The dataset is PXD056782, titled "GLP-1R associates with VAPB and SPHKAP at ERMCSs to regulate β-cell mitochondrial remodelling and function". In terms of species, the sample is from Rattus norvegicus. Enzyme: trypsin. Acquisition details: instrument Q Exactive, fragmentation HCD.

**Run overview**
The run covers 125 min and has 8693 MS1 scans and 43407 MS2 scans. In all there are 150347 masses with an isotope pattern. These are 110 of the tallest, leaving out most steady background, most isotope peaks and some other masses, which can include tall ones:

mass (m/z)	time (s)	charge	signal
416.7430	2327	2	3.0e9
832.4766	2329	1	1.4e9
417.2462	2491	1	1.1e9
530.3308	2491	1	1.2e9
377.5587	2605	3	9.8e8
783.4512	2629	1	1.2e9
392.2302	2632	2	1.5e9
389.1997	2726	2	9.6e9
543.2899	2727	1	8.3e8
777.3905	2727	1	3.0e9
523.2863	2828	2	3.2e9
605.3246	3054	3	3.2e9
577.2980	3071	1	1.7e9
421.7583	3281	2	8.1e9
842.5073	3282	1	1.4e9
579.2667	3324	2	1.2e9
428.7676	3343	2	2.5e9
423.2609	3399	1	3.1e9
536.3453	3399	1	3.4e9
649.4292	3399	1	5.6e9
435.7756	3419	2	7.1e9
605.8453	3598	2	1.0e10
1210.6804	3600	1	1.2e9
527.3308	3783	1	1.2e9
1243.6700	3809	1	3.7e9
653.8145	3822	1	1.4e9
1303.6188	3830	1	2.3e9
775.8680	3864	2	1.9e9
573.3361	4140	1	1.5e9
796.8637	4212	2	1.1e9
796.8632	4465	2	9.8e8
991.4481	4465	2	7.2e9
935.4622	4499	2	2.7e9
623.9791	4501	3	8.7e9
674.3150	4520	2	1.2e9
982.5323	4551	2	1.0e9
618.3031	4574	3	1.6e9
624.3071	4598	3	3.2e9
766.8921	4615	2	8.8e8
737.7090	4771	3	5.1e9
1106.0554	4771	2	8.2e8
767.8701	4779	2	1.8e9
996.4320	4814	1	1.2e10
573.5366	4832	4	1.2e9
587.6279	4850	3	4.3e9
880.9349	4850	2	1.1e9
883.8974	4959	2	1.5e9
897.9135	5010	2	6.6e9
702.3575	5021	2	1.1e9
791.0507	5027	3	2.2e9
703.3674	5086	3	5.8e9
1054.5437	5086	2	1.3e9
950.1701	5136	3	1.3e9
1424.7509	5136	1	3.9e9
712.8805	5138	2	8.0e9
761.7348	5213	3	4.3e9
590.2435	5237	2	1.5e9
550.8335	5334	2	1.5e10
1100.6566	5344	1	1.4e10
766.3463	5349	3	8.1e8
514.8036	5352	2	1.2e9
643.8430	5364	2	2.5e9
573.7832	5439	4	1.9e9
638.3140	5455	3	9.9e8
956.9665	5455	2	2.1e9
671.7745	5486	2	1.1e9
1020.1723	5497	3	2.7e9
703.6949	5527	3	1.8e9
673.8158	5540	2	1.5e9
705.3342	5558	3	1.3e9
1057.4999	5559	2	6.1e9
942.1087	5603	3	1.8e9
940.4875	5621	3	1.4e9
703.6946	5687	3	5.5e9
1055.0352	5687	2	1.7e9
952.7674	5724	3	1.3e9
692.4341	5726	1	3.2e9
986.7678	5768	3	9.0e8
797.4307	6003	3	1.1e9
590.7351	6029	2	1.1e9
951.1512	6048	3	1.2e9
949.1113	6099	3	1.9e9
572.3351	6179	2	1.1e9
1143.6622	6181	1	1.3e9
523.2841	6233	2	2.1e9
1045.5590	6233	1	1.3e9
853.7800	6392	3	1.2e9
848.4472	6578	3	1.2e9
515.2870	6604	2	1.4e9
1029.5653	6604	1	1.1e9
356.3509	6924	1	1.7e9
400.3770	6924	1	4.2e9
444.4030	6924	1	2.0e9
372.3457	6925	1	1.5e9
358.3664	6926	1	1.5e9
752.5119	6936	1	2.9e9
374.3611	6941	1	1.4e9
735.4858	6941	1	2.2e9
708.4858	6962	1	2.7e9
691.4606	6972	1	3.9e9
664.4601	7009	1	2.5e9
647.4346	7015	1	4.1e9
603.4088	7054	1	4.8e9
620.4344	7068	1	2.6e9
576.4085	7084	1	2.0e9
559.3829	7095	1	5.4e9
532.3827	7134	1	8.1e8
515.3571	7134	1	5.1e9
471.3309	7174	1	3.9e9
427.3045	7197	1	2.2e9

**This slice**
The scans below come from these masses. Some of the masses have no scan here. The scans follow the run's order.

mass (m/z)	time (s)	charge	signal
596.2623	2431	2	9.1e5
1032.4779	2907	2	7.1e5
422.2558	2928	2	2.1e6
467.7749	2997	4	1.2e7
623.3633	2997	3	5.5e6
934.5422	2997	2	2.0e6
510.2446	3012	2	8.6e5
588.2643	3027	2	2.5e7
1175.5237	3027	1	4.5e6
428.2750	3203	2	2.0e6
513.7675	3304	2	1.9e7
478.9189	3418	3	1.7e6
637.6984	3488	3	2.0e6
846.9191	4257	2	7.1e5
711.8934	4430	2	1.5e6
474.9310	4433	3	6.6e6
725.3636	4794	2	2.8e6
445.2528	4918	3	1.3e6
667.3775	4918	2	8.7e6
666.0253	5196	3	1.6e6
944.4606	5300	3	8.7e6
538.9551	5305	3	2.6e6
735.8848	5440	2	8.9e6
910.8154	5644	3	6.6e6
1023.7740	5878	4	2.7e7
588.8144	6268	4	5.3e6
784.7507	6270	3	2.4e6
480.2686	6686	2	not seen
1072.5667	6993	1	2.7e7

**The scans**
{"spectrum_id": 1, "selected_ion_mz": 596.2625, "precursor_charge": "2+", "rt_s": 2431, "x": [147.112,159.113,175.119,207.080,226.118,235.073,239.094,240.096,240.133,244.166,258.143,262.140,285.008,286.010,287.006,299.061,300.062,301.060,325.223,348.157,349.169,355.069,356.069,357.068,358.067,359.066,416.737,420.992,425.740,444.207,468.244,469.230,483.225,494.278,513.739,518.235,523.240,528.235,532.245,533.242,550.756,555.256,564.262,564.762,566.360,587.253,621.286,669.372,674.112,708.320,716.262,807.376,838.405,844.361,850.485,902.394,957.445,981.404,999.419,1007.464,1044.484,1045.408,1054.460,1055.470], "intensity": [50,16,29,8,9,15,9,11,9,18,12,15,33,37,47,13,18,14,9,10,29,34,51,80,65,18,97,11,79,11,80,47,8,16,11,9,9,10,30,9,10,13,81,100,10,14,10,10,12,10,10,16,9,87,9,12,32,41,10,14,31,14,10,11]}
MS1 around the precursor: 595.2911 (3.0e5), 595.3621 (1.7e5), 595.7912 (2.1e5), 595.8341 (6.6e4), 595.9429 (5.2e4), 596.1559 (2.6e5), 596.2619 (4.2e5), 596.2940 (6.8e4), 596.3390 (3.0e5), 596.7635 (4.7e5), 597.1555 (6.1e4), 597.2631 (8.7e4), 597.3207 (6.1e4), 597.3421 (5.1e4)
Fragment matches: {"147.112": "y1", "262.140": "y2", "349.169": "y3", "844.361": "y8", "957.445": "y9", "1044.484": "y10", "235.073": "b2", "348.157": "b3", "1045.408": "b10", "513.739": "y10-H2O++", "981.404": "b10-CH4SO", "207.080": "a2", "564.262": "p-CH4SO++", "587.253": "p-H2O++", "564.762": "p-CH4SO++ iso1"}
Best hit: M[Oxidation]SISEGTVSDK with a sodium ion in place of a proton (+21.982 Da) (unlocalised) (90%)

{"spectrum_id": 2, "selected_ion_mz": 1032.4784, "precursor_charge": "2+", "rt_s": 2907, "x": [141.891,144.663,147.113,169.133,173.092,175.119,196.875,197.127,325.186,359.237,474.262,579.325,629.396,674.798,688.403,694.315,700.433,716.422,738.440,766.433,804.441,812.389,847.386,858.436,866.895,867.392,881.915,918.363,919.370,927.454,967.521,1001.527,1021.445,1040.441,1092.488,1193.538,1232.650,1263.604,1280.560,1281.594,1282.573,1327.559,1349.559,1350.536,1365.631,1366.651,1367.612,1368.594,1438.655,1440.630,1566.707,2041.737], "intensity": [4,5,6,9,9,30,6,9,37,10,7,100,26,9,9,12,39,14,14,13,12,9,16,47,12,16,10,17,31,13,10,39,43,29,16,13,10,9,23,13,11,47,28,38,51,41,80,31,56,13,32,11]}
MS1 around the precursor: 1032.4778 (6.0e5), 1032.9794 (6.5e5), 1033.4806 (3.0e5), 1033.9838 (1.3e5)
Fragment matches: {"175.119": "y1", "359.237": "y3", "474.262": "y4", "847.386": "y8", "1021.445": "y10", "1092.488": "y11", "1193.538": "y12", "1280.560": "y13", "1367.612": "y14", "1438.655": "y15", "1566.707": "y16", "881.915": "y18++", "173.092": "b2", "325.186": "internal PVQ"}
Best hit: TAEPVQASSTASSGNSDDAIR (99%)

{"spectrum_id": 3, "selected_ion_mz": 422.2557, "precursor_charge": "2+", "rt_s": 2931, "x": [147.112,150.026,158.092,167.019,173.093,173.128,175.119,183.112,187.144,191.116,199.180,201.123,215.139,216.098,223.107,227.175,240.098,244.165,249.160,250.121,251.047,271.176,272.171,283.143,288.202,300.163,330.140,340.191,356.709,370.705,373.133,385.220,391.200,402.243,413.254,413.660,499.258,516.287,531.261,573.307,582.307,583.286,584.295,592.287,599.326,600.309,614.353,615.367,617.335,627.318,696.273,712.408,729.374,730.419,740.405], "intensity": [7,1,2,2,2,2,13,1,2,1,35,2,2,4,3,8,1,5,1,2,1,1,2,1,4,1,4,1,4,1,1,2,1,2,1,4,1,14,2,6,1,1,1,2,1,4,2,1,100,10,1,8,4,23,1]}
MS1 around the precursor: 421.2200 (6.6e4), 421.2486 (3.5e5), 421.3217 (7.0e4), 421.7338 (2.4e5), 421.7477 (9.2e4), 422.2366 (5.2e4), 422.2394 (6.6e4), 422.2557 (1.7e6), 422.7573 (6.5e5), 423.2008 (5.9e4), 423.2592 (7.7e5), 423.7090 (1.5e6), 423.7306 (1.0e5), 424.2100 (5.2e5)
Fragment matches: {"175.119": "y1", "288.202": "y2", "402.243": "y3", "516.287": "y4", "617.335": "y5", "730.419": "y6", "227.175": "b2", "158.092": "y1-NH3", "271.176": "y2-NH3", "385.220": "y3-NH3", "499.258": "y4-NH3", "599.326": "y5-H2O", "600.309": "y5-NH3", "300.163": "y5-H2O++", "712.408": "y6-H2O", "356.709": "y6-H2O++", "199.180": "a2", "413.254": "p-H2O++", "187.144": "internal LT-CO", "215.139": "internal LT", "216.098": "internal TN", "330.140": "internal TNN"}
Best hit: LLTNNIR (99%)

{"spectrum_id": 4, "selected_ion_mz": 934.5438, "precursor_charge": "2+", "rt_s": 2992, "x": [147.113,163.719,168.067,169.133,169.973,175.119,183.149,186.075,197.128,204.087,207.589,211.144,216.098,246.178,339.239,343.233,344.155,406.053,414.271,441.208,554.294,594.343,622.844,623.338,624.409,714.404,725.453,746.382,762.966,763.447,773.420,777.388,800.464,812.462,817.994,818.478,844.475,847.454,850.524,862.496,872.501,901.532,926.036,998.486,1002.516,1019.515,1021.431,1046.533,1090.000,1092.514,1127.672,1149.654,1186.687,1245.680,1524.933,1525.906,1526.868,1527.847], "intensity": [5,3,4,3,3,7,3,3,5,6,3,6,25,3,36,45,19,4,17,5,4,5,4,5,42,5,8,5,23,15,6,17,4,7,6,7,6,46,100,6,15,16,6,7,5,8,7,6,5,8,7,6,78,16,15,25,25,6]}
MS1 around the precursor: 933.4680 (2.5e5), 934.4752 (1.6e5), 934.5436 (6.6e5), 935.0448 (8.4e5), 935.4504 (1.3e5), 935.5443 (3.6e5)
Fragment matches: {"147.113": "y1", "246.178": "y2", "343.233": "y3", "414.271": "y4", "624.409": "y6", "725.453": "y7", "1186.687": "y11", "1524.933": "y14", "762.966": "y14++", "216.098": "b2", "344.155": "b3", "441.208": "b4", "554.294": "b5", "622.844": "b11++", "817.994": "y15-H2O++", "818.478": "y15-NH3++", "926.036": "p-NH3++", "339.239": "internal PLK"}
Best hit: SQQPLKPQVHTPIAPVK (99%)

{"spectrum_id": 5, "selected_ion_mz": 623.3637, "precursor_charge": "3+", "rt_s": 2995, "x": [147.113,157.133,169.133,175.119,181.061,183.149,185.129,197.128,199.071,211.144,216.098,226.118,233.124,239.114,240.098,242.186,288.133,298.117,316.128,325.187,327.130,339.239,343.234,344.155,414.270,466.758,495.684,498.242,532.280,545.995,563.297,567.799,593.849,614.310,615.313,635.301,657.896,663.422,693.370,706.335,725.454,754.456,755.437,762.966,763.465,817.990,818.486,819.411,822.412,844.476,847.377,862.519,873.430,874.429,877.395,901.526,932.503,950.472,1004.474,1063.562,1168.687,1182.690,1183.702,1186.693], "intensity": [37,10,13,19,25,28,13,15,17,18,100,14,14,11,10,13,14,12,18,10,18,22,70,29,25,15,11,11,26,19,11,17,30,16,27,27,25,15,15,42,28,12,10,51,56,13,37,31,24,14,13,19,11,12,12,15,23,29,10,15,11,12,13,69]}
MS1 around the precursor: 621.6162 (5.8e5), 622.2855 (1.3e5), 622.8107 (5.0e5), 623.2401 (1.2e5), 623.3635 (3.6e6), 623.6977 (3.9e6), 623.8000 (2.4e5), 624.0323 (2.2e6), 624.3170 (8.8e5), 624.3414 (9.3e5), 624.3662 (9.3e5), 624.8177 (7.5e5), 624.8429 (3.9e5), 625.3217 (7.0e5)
Same neutral mass as scan 4, at another charge and at about the same time. Shared peaks include that scan's b2, b3, y1, y3, y4, y7, y11 and y14++.
Fragment matches: {"147.113": "y1", "343.234": "y3", "414.270": "y4", "725.454": "y7", "862.519": "y8", "1186.693": "y11", "593.849": "y11++", "657.896": "y12++", "762.966": "y14++", "216.098": "b2", "344.155": "b3", "1168.687": "y11-H2O", "754.456": "y14-NH3++", "817.990": "y15-H2O++", "818.486": "y15-NH3++", "199.071": "b2-NH3", "327.130": "b3-NH3", "157.133": "internal IA-CO", "169.133": "internal PV-CO", "183.149": "internal PL-CO", "185.129": "internal IA", "197.128": "internal PV", "211.144": "internal PL", "226.118": "internal QP", "239.114": "internal HT", "242.186": "internal LK", "325.187": "internal PQV", "339.239": "internal PLK", "663.422": "internal PLKPQV", "763.465": "y14++ iso1"}
Best hit: SQQPLKPQVHTPIAPVK (99%)

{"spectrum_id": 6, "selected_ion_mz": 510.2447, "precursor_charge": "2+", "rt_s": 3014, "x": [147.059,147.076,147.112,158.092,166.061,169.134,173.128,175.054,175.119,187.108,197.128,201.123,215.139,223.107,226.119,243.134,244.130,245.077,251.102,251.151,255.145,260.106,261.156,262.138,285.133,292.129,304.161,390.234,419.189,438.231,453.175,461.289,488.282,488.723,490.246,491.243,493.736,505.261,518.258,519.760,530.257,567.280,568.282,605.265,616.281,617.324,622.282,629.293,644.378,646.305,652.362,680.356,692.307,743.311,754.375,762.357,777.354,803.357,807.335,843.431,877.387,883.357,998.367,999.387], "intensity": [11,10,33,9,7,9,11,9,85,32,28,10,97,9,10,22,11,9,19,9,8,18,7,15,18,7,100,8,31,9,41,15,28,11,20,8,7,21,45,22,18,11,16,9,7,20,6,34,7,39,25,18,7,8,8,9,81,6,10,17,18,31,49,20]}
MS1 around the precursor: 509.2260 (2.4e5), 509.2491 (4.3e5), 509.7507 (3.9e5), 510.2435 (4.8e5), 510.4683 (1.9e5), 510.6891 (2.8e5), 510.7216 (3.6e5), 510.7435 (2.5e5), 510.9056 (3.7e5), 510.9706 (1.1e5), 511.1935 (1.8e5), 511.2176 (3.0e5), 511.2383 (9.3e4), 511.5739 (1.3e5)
Fragment matches: {"175.119": "y1", "304.161": "y2", "419.189": "y3", "518.258": "y4", "777.354": "y6", "243.134": "b2", "158.092": "y1-NH3", "629.293": "y5-NH3", "215.139": "a2", "245.077": "internal DE", "260.106": "internal MQ"}
Best hit: EIMQVDER (99%)

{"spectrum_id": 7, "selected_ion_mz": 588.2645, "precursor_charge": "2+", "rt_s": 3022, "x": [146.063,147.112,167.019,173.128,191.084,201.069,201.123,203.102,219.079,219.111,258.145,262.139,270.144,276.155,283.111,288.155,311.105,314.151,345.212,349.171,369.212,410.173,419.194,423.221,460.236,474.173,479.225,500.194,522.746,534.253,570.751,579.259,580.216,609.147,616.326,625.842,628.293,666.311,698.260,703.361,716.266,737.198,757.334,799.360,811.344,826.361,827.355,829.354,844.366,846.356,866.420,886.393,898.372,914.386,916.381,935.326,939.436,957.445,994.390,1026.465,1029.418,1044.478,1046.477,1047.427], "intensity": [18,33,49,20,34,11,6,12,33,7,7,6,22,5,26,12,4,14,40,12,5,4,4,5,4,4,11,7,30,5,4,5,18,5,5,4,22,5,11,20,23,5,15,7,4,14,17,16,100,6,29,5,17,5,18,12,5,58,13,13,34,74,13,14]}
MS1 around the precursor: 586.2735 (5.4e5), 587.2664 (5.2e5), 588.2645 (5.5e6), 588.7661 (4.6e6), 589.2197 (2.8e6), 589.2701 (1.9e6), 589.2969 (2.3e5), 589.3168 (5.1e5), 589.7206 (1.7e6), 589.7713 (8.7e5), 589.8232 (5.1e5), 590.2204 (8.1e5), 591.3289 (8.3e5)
Relative to scan 1, the neutral mass is about 16.00 Da lighter. The peaks in common include scan 1's y1, y2, y3, y8, y9 and y10. Moved by the same mass: that scan's b2 to 219.079, b10 to 1029.418.
Fragment matches: {"147.112": "y1", "262.139": "y2", "349.171": "y3", "757.334": "y7", "844.366": "y8", "957.445": "y9", "479.225": "y9++", "1044.478": "y10", "522.746": "y10++", "219.079": "b2", "419.194": "b4", "827.355": "b8", "914.386": "b9", "1029.418": "b10", "826.361": "y8-H2O", "939.436": "y9-H2O", "1026.465": "y10-H2O", "201.069": "b2-H2O", "314.151": "b3-H2O", "191.084": "a2", "799.360": "a8", "886.393": "a9", "579.259": "p-H2O++", "173.128": "internal SI-CO", "201.123": "internal SI", "258.145": "internal GTV", "270.144": "internal SIS-H2O", "288.155": "internal SIS"}
Best hit: MSISEGTVSDK with a sodium ion in place of a proton (+21.982 Da); the site is not settled (90%)

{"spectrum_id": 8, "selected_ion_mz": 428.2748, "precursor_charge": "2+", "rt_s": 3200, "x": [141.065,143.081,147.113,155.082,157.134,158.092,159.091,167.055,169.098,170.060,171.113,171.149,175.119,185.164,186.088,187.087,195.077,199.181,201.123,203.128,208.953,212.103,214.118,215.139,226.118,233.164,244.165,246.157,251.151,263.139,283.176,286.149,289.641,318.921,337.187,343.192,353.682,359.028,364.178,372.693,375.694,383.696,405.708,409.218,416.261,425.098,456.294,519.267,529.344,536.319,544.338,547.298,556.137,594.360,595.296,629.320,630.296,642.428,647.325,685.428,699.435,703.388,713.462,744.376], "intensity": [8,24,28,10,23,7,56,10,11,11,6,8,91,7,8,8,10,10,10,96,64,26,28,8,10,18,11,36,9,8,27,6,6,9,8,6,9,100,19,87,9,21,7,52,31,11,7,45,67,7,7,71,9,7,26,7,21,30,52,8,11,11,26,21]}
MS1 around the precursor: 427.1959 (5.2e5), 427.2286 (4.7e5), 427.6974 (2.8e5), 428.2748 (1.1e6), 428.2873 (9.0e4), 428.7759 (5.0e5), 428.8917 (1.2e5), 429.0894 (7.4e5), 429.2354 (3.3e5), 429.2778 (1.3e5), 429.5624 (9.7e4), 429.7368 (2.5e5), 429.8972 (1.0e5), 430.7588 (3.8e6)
Fragment matches: {"175.119": "y1", "416.261": "y3", "529.344": "y4", "642.428": "y5", "713.462": "y6", "143.081": "b2", "214.118": "b3", "158.092": "y1-NH3", "286.149": "y2-NH3"}
Best hit: AAAIIIQR (99%)

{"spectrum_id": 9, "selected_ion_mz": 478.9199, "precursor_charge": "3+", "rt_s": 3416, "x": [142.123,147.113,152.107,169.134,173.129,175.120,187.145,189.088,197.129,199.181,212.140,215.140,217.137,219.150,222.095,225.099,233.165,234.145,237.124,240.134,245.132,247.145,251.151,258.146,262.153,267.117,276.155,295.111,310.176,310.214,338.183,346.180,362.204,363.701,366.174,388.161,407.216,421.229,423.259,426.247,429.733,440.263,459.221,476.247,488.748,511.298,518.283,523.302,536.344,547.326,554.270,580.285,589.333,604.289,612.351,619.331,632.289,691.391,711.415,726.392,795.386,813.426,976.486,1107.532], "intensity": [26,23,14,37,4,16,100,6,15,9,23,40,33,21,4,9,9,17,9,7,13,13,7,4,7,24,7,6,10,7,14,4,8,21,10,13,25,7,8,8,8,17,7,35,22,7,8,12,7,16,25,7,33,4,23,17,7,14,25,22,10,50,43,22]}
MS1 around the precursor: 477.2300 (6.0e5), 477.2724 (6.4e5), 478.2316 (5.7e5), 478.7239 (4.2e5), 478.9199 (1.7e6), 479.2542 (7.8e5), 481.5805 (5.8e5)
Fragment matches: {"147.113": "y1", "234.145": "y2", "362.204": "y4", "476.247": "y5", "589.333": "y6", "726.392": "y7", "363.701": "y7++", "813.426": "y8", "407.216": "y8++", "976.486": "y9", "488.748": "y9++", "1107.532": "y10", "554.270": "y10++", "215.140": "b2", "459.221": "y5-NH3", "197.129": "b2-H2O", "310.214": "b3-H2O", "187.145": "a2", "217.137": "internal IM-CO", "225.099": "internal SH", "245.132": "internal IM", "251.151": "internal HI", "267.117": "internal MY-CO", "295.111": "internal MY", "338.183": "internal SHI", "346.180": "internal TIM", "388.161": "internal YSH"}
Best hit: LTIMYSHINGASK (99%)

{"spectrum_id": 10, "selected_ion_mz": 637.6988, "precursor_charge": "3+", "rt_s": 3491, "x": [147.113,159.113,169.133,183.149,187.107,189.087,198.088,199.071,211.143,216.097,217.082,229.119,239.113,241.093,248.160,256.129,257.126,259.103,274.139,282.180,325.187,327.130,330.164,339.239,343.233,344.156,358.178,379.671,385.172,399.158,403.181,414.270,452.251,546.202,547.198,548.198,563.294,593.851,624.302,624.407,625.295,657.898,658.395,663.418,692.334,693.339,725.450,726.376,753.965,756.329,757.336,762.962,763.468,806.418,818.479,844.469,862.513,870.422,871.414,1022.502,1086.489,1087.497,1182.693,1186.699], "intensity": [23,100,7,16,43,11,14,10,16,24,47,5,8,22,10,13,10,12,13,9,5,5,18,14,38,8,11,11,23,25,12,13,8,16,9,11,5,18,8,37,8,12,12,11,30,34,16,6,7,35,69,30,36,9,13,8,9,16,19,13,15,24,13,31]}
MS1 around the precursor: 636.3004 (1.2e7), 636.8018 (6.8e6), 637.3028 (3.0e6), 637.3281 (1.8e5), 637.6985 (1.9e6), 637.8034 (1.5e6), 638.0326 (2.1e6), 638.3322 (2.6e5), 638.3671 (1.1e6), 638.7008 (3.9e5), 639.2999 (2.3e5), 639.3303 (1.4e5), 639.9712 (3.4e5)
Fragment matches: {"147.113": "y1", "343.233": "y3", "414.270": "y4", "624.407": "y6", "725.450": "y7", "862.513": "y8", "1186.699": "y11", "593.851": "y11++", "657.898": "y12++", "762.962": "y14++", "259.103": "b2", "753.965": "y14-H2O++", "818.479": "y15-NH3++", "241.093": "b2-H2O", "282.180": "internal PIA", "325.187": "internal PQV", "339.239": "internal PLK", "563.294": "internal PQVHT", "663.418": "internal PLKPQV", "658.395": "y12++ iso1", "763.468": "y14++ iso1"}
Best hit: [Carbamyl]-SQQPLKPQVHTPIAPVK (15%); else SQQPLK[Carbamyl]PQVHTPIAPVK (10%)

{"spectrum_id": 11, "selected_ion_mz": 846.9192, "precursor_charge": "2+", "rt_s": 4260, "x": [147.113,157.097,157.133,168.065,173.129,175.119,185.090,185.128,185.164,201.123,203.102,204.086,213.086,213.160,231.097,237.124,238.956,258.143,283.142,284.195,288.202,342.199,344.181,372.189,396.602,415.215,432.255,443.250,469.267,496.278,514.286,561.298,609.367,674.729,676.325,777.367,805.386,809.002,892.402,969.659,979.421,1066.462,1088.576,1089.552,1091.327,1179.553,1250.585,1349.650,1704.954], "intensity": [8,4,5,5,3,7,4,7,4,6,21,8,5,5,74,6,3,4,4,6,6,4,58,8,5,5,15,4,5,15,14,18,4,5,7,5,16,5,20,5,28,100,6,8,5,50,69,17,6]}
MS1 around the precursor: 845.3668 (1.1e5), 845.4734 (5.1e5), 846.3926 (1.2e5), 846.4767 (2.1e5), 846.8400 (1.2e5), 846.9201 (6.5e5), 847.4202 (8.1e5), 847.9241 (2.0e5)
Fragment matches: {"175.119": "y1", "288.202": "y2", "432.255": "y4", "561.298": "y5", "676.325": "y6", "892.402": "y8", "1066.462": "y10", "1179.553": "y11", "1250.585": "y12", "1349.650": "y13", "231.097": "b2", "344.181": "b3", "443.250": "b4", "514.286": "b5", "213.086": "b2-H2O", "496.278": "b5-H2O", "203.102": "a2", "157.133": "internal AI-CO", "173.129": "internal IS-CO", "185.128": "internal AI", "185.164": "internal LV-CO", "201.123": "internal IS", "213.160": "internal LV", "258.143": "internal GSL", "284.195": "internal LVA", "342.199": "internal ELV"}
Best hit: TELVAISSSEDEGSLR (99%)

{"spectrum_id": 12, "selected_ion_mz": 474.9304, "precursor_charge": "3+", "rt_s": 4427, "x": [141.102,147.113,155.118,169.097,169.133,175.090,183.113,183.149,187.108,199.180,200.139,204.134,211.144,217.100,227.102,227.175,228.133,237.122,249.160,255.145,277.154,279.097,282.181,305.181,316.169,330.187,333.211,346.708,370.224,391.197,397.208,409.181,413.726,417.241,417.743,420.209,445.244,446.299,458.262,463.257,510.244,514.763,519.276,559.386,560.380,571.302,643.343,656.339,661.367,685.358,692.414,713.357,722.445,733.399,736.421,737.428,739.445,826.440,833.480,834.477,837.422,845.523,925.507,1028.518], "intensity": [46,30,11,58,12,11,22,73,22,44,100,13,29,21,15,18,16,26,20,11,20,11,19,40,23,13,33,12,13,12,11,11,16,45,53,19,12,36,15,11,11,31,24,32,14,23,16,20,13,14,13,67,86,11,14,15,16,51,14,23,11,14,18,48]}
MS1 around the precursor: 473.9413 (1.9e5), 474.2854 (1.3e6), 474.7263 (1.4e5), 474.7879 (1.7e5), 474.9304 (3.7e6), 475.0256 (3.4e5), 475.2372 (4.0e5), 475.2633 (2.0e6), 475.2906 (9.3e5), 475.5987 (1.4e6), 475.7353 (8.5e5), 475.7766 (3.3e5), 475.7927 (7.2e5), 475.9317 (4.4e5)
Fragment matches: {"147.113": "y1", "204.134": "y2", "305.181": "y3", "420.209": "y4", "519.276": "y5", "656.339": "y6", "713.357": "y7", "826.440": "y8", "413.726": "y8++", "925.507": "y9", "463.257": "y9++", "1028.518": "y10", "514.763": "y10++", "571.302": "y11++", "169.097": "b2", "282.181": "b3", "187.108": "y2-NH3", "692.414": "b7-H2O", "141.102": "a2", "316.169": "internal ICV", "330.187": "internal IIC", "409.181": "internal GHVD"}
Best hit: APIICVLGHVDTGK (99%)
Likely also present: NLYIISVK, 2+, precursor 475.29. Ions: b2 228.133, y3 333.211, b3 391.197, y4 446.299, y6 722.445

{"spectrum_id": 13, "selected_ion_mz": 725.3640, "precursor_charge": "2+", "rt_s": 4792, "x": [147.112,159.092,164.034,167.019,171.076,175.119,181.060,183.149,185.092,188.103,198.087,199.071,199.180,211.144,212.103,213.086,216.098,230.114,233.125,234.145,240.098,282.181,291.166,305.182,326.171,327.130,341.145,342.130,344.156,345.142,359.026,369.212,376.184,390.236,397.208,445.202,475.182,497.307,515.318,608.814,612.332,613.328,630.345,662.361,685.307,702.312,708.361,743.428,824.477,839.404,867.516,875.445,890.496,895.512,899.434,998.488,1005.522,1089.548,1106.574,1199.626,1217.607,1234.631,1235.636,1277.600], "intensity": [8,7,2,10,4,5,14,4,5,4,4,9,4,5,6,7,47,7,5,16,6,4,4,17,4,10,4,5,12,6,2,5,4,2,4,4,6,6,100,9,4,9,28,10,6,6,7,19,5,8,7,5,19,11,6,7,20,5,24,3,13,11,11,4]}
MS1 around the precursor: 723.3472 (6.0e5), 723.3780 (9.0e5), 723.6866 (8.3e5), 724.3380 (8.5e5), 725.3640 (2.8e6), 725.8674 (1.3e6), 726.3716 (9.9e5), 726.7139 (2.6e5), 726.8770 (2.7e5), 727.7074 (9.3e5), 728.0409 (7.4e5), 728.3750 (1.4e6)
Fragment matches: {"147.112": "y1", "234.145": "y2", "305.182": "y3", "515.318": "y5", "630.345": "y6", "743.428": "y7", "890.496": "y8", "1005.522": "y9", "1106.574": "y10", "1234.631": "y11", "216.098": "b2", "344.156": "b3", "445.202": "b4", "497.307": "y5-H2O", "612.332": "y6-H2O", "1089.548": "y10-NH3", "1217.607": "y11-NH3", "608.814": "y11-H2O++", "198.087": "b2-H2O", "199.071": "b2-NH3", "327.130": "b3-NH3", "188.103": "a2", "183.149": "internal PL-CO", "185.092": "internal DP-CO", "211.144": "internal PL", "212.103": "internal QT-H2O", "213.086": "internal DP", "230.114": "internal QT", "282.181": "internal PLA", "326.171": "internal IDP", "345.142": "internal QTD", "369.212": "internal PLAS", "376.184": "internal DFI", "397.208": "internal DPLA", "1235.636": "y11 iso1"}
Best hit: SQQTDFIDPLASK (99%)

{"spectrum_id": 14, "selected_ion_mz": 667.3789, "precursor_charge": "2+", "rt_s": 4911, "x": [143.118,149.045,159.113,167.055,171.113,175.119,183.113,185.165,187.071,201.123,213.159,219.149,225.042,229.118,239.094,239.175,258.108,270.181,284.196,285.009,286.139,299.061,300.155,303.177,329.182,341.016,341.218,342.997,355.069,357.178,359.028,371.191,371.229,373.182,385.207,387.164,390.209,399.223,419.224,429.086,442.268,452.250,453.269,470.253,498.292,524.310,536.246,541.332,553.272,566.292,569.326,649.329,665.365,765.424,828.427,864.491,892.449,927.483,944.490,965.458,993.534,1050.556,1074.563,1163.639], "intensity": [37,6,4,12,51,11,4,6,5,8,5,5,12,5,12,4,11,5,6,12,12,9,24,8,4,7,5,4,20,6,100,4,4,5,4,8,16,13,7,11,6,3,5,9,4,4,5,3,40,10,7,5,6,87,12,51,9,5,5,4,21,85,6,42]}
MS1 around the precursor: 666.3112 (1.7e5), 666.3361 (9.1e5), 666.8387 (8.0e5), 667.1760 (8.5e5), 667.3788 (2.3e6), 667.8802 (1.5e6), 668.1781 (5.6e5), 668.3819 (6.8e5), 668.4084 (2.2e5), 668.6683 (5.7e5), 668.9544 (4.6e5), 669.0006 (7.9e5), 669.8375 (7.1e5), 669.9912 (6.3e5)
Fragment matches: {"175.119": "y1", "303.177": "y3", "390.209": "y4", "553.272": "y5", "765.424": "y7", "864.491": "y8", "993.534": "y9", "1050.556": "y10", "1163.639": "y11", "171.113": "b2", "284.196": "b3", "341.218": "b4", "569.326": "b6", "373.182": "y4-NH3", "536.246": "y5-NH3", "649.329": "y6-NH3", "452.250": "b5-H2O", "143.118": "a2", "541.332": "a6", "185.165": "internal VL-CO", "187.071": "internal GE", "201.123": "internal EV-CO", "213.159": "internal VL", "229.118": "internal EV", "270.181": "internal VLG", "286.139": "internal GEV", "300.155": "internal LGE", "385.207": "internal GEVV", "399.223": "internal VLGE"}
Best hit: AVLGEVVLYSGAR (99%)

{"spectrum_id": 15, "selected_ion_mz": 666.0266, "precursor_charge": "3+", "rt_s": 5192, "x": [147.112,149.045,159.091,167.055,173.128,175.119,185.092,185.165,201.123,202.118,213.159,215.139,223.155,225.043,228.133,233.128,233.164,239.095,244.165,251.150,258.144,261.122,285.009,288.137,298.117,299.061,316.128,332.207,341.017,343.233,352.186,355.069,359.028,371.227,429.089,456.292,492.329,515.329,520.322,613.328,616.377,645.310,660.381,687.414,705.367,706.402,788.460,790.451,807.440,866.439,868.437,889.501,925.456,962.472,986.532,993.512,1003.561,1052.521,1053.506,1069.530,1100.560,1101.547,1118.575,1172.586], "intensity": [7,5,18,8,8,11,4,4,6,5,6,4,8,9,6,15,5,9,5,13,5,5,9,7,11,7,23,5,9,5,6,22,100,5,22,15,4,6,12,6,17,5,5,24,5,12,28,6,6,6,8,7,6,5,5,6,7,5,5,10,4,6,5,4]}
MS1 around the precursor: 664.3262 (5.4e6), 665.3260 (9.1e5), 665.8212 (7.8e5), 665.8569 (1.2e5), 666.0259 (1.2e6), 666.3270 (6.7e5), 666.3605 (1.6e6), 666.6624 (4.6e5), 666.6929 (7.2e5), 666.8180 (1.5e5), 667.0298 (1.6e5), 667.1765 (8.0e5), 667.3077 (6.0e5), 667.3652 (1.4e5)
Fragment matches: {"175.119": "y1", "515.329": "y4", "616.377": "y5", "687.414": "y6", "788.460": "y7", "889.501": "y8", "1118.575": "y10", "251.150": "b2", "520.322": "b5", "706.402": "b6", "993.512": "b9", "986.532": "y9-NH3", "1100.560": "y10-H2O", "1101.547": "y10-NH3", "1172.586": "y11-NH3", "332.207": "b3-H2O", "223.155": "a2", "492.329": "a5", "159.091": "Imm-W"}
Best hit: HLVGLWTADNTTATNLLR (99%)

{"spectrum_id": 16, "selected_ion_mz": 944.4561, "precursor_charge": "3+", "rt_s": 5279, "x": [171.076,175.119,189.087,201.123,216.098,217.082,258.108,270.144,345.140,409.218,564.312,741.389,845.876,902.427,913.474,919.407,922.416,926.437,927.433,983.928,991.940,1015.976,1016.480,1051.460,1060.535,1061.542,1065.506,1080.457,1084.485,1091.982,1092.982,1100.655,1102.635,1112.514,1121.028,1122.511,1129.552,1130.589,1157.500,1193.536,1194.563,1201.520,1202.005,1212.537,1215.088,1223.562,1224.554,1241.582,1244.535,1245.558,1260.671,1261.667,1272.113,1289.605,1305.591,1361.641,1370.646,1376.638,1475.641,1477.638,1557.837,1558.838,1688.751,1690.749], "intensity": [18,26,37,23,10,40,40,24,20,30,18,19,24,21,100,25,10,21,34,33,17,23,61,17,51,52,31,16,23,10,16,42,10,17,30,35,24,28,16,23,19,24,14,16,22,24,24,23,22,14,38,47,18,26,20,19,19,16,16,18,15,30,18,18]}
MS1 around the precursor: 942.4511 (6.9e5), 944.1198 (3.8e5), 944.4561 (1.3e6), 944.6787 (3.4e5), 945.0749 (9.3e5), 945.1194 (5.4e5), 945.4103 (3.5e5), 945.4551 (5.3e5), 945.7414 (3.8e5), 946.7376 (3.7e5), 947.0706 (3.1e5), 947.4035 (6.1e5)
Fragment matches: {"175.119": "y1", "564.312": "y4", "922.416": "y7", "1051.460": "y8", "1122.511": "y9", "1223.562": "y10", "1475.641": "y12", "1688.751": "y14", "1015.976": "y17++", "1065.506": "y18++", "1129.552": "y19++", "1272.113": "y22++", "189.087": "b2", "1121.028": "y19-NH3++", "171.076": "b2-H2O", "270.144": "b3-H2O", "1016.480": "y17++ iso1"}
Best hit: STVDGLQVTQLNVDHTAENEDELFR as its M+1 isotope (99%)

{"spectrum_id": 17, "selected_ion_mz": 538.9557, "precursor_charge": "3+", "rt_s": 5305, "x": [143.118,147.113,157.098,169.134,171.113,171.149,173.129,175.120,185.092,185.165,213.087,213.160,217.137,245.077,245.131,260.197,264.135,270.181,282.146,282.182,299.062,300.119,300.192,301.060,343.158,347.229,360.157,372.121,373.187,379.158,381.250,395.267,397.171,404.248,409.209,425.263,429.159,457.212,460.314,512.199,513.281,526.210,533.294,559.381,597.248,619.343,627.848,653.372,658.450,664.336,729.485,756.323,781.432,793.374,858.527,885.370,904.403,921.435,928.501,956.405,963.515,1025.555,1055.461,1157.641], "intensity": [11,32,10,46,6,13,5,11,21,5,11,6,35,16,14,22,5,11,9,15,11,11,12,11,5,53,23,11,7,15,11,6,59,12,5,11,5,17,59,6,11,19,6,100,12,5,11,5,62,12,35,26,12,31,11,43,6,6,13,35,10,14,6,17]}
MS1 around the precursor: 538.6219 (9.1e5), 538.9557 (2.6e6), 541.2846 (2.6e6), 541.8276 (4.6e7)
Fragment matches: {"147.113": "y1", "260.197": "y2", "347.229": "y3", "460.314": "y4", "559.381": "y5", "658.450": "y6", "729.485": "y7", "858.527": "y8", "1157.641": "y11", "627.848": "y12++", "245.131": "b2", "360.157": "b3", "457.212": "b4", "756.323": "b7", "885.370": "b8", "956.405": "b9", "1055.461": "b10", "619.343": "y12-NH3++", "217.137": "a2", "143.118": "internal AV-CO", "157.098": "internal PS-CO", "171.113": "internal AV", "185.092": "internal PS", "185.165": "internal VL-CO", "213.087": "internal DP", "213.160": "internal VL", "245.077": "internal DE", "264.135": "internal PPS-H2O", "270.181": "internal AVV", "282.146": "internal PPS", "282.182": "internal VLS-H2O", "300.119": "internal PSD", "300.192": "internal VLS", "397.171": "internal DPPS", "429.159": "internal PSDE", "597.248": "internal PPSDEA"}
Best hit: LMDPPSDEAVVLSIK as its M+1 isotope (99%)

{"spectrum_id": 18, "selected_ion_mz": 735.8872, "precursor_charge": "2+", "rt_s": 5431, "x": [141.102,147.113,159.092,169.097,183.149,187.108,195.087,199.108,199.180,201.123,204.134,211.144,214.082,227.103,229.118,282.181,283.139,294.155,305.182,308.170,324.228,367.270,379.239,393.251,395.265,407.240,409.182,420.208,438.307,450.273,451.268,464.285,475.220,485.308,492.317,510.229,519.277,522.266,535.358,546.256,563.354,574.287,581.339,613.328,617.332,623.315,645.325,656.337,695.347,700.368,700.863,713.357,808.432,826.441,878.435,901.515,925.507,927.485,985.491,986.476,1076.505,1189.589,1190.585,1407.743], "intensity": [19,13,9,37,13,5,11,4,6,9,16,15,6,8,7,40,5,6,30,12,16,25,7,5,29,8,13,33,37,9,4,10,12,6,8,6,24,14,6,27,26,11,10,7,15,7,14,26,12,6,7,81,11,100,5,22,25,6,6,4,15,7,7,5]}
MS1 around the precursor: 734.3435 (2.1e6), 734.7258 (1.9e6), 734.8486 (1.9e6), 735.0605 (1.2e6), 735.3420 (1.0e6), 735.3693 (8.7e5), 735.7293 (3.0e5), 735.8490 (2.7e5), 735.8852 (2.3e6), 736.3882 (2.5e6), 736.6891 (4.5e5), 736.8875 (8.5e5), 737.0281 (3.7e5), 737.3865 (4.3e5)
Relative to scan 12, the neutral mass is about 47.99 Da heavier. The peaks in common include that scan's y2, y3, y4, y5, y6, y7, y8 and y9. Moved by the same mass: that scan's y10 to 1076.505.
Fragment matches: {"147.113": "y1", "204.134": "y2", "305.182": "y3", "420.208": "y4", "519.277": "y5", "656.337": "y6", "713.357": "y7", "826.441": "y8", "925.507": "y9", "1076.505": "y10", "1189.589": "y11", "700.368": "y13++", "169.097": "b2", "282.181": "b3", "395.265": "b4", "546.256": "b5", "645.325": "b6", "187.108": "y2-NH3", "695.347": "y7-H2O", "808.432": "y8-H2O", "141.102": "a2", "367.270": "a4", "617.332": "a6", "183.149": "internal PI-CO", "195.087": "internal GH", "211.144": "internal PI", "294.155": "internal GHV", "308.170": "internal LGH", "324.228": "internal PII", "407.240": "internal VLGH", "409.182": "internal GHVD", "475.220": "internal PIIC[Trioxidation]", "574.287": "internal PIIC[Trioxidation]V", "1190.585": "y11 iso1"}
Best hit: APIIC[Trioxidation]VLGHVDTGK (90%)

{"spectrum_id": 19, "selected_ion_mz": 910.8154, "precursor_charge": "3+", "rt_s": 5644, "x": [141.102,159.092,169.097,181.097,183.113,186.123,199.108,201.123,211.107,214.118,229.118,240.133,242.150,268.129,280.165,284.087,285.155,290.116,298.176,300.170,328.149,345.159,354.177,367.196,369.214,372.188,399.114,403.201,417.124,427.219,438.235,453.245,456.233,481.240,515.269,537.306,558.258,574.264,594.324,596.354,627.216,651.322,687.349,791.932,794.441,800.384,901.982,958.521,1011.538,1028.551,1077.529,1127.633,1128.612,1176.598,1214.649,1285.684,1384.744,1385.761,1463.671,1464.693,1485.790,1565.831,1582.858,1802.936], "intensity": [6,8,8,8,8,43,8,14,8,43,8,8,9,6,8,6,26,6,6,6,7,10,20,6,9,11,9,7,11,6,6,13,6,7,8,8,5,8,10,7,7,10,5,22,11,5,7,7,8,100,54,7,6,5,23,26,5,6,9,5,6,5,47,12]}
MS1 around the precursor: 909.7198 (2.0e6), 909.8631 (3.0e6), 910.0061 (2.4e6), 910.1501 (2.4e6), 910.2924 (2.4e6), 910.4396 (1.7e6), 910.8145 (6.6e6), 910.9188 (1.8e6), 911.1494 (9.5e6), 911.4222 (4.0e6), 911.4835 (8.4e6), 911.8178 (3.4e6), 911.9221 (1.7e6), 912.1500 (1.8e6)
Fragment matches: {"367.196": "y3", "481.240": "y4", "594.324": "y5", "794.441": "y7", "1028.551": "y9", "1214.649": "y11", "1285.684": "y12", "1384.744": "y13", "1485.790": "y14", "1582.858": "y15", "791.932": "y15++", "1802.936": "y17", "901.982": "y17++", "958.521": "y18++", "214.118": "b2", "285.155": "b3", "372.188": "b4", "574.264": "b6", "687.349": "b7", "1565.831": "y15-NH3", "268.129": "b3-NH3", "354.177": "b4-H2O", "453.245": "b5-H2O", "186.123": "a2", "181.097": "internal PT-H2O", "183.113": "internal TV-H2O", "199.108": "internal PT", "201.123": "internal TV", "242.150": "internal LQ", "280.165": "internal PTV-H2O", "290.116": "internal SVC", "298.176": "internal PTV", "345.159": "internal CLQ", "369.214": "internal PTVA", "403.201": "internal SVCL"}
Best hit: NVASVCLQIGYPTVASVPHSIINGYK (99%)

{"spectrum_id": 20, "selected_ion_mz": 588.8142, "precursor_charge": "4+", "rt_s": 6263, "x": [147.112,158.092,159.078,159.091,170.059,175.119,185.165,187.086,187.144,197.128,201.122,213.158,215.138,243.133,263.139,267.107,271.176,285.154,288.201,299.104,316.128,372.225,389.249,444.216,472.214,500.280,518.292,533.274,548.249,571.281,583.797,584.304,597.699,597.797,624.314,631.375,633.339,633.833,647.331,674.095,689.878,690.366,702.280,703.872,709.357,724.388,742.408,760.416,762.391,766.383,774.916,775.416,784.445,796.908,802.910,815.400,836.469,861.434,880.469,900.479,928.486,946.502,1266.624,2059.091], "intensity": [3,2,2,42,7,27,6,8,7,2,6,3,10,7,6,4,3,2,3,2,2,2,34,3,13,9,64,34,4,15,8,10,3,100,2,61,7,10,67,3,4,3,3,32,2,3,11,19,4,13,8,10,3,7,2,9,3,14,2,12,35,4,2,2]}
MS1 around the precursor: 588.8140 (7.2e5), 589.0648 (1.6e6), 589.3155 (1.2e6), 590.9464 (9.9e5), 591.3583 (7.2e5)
Fragment matches: {"175.119": "y1", "288.201": "y2", "389.249": "y3", "518.292": "y4", "631.375": "y5", "760.416": "y6", "946.502": "y7", "472.214": "b4", "571.281": "b5", "815.400": "b7", "928.486": "b8", "533.274": "b9++", "597.797": "b10++", "647.331": "b11++", "703.872": "b12++", "796.908": "b13++", "861.434": "b14++", "158.092": "y1-NH3", "271.176": "y2-NH3", "372.225": "y3-NH3", "500.280": "y4-H2O", "742.408": "y6-H2O", "444.216": "a4", "584.304": "p-H2O++++", "185.165": "internal VL-CO", "187.144": "internal TL-CO", "197.128": "internal VP", "213.158": "internal VL", "215.138": "internal TL", "243.133": "internal EL", "267.107": "internal HE", "316.128": "internal WE", "624.314": "internal PFLHE", "159.091": "Imm-W"}
Best hit: ARDEVPFLHEVLWELETLR (99%)

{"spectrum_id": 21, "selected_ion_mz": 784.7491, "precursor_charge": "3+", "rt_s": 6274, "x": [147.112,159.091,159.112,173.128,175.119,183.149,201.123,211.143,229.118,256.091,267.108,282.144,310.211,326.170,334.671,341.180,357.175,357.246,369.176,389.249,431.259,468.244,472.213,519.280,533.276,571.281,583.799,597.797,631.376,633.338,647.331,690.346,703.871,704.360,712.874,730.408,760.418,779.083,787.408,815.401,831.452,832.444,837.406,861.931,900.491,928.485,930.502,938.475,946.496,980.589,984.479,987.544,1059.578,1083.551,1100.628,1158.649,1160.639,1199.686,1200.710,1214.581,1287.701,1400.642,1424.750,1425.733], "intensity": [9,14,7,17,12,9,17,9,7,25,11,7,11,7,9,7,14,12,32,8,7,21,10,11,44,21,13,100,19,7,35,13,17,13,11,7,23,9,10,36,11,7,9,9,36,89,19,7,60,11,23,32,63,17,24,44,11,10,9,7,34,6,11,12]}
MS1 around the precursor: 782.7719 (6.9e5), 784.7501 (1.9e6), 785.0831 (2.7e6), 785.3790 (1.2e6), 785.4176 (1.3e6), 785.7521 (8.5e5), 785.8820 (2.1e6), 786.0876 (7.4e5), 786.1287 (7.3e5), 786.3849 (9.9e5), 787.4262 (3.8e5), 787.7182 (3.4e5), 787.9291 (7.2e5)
Same neutral mass as scan 20, in a different charge state and at about the same time. Shared peaks include scan 20's b10++, b11++, b12++, y1, y3, y5, y6 and y7.
Fragment matches: {"175.119": "y1", "389.249": "y3", "631.376": "y5", "760.418": "y6", "946.496": "y7", "1059.578": "y8", "1158.649": "y9", "1287.701": "y10", "1424.750": "y11", "712.874": "y11++", "472.213": "b4", "571.281": "b5", "334.671": "b6++", "815.401": "b7", "928.485": "b8", "533.276": "b9++", "597.797": "b10++", "647.331": "b11++", "703.871": "b12++", "704.360": "y11-NH3++", "787.408": "a7", "900.491": "a8", "201.123": "internal EV-CO", "229.118": "internal EV", "267.108": "internal HE", "326.170": "internal EVP", "159.091": "Imm-W"}
Best hit: ARDEVPFLHEVLWELETLR (99%)

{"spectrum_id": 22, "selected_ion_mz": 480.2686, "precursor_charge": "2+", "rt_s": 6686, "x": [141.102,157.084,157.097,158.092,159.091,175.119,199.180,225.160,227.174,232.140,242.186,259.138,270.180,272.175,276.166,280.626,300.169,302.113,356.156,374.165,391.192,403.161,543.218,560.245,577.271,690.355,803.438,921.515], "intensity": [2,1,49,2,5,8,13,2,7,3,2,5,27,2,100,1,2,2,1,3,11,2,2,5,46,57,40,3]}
Fragment matches: {"175.119": "y1", "276.166": "y2", "391.192": "y3", "577.271": "y4", "690.355": "y5", "270.180": "b2", "158.092": "y1-NH3", "259.138": "y2-NH3", "374.165": "y3-NH3", "560.245": "y4-NH3", "280.626": "y4-NH3++", "242.186": "a2", "272.175": "internal LW-CO", "300.169": "internal LW", "302.113": "internal WD", "403.161": "internal WDT", "159.091": "Imm-W"}
Best hit: [Acetyl]-VKLWDTR (98%)

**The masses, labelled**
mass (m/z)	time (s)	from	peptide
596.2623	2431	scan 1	M[Oxidation]SISEGTVSDK + a sodium ion in place of a proton (+21.982 Da) (site open)
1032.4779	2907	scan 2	TAEPVQASSTASSGNSDDAIR
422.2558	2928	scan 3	LLTNNIR
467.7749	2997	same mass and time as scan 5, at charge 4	SQQPLKPQVHTPIAPVK
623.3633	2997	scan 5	SQQPLKPQVHTPIAPVK
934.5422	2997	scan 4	SQQPLKPQVHTPIAPVK
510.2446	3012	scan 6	EIMQVDER
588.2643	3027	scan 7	MSISEGTVSDK plus a sodium ion in place of a proton (+21.982 Da), site not determined
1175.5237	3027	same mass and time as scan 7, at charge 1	MSISEGTVSDK with a sodium ion in place of a proton (+21.982 Da); the site is not settled
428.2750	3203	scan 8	AAAIIIQR
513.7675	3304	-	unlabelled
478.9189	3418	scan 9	LTIMYSHINGASK
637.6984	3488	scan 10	[Carbamyl]-SQQPLKPQVHTPIAPVK (only a guess)
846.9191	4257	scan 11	TELVAISSSEDEGSLR
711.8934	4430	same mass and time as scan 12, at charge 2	APIICVLGHVDTGK
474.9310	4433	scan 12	APIICVLGHVDTGK
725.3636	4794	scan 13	SQQTDFIDPLASK
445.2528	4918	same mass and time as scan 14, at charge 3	AVLGEVVLYSGAR
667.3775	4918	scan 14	AVLGEVVLYSGAR
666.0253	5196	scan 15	HLVGLWTADNTTATNLLR
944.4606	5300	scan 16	STVDGLQVTQLNVDHTAENEDELFR as its M+1 isotope
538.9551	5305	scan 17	LMDPPSDEAVVLSIK as its M+1 isotope
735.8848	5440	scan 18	APIIC[Trioxidation]VLGHVDTGK
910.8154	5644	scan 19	NVASVCLQIGYPTVASVPHSIINGYK
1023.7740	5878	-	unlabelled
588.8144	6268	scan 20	ARDEVPFLHEVLWELETLR
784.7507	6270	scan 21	ARDEVPFLHEVLWELETLR
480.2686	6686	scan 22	[Acetyl]-VKLWDTR
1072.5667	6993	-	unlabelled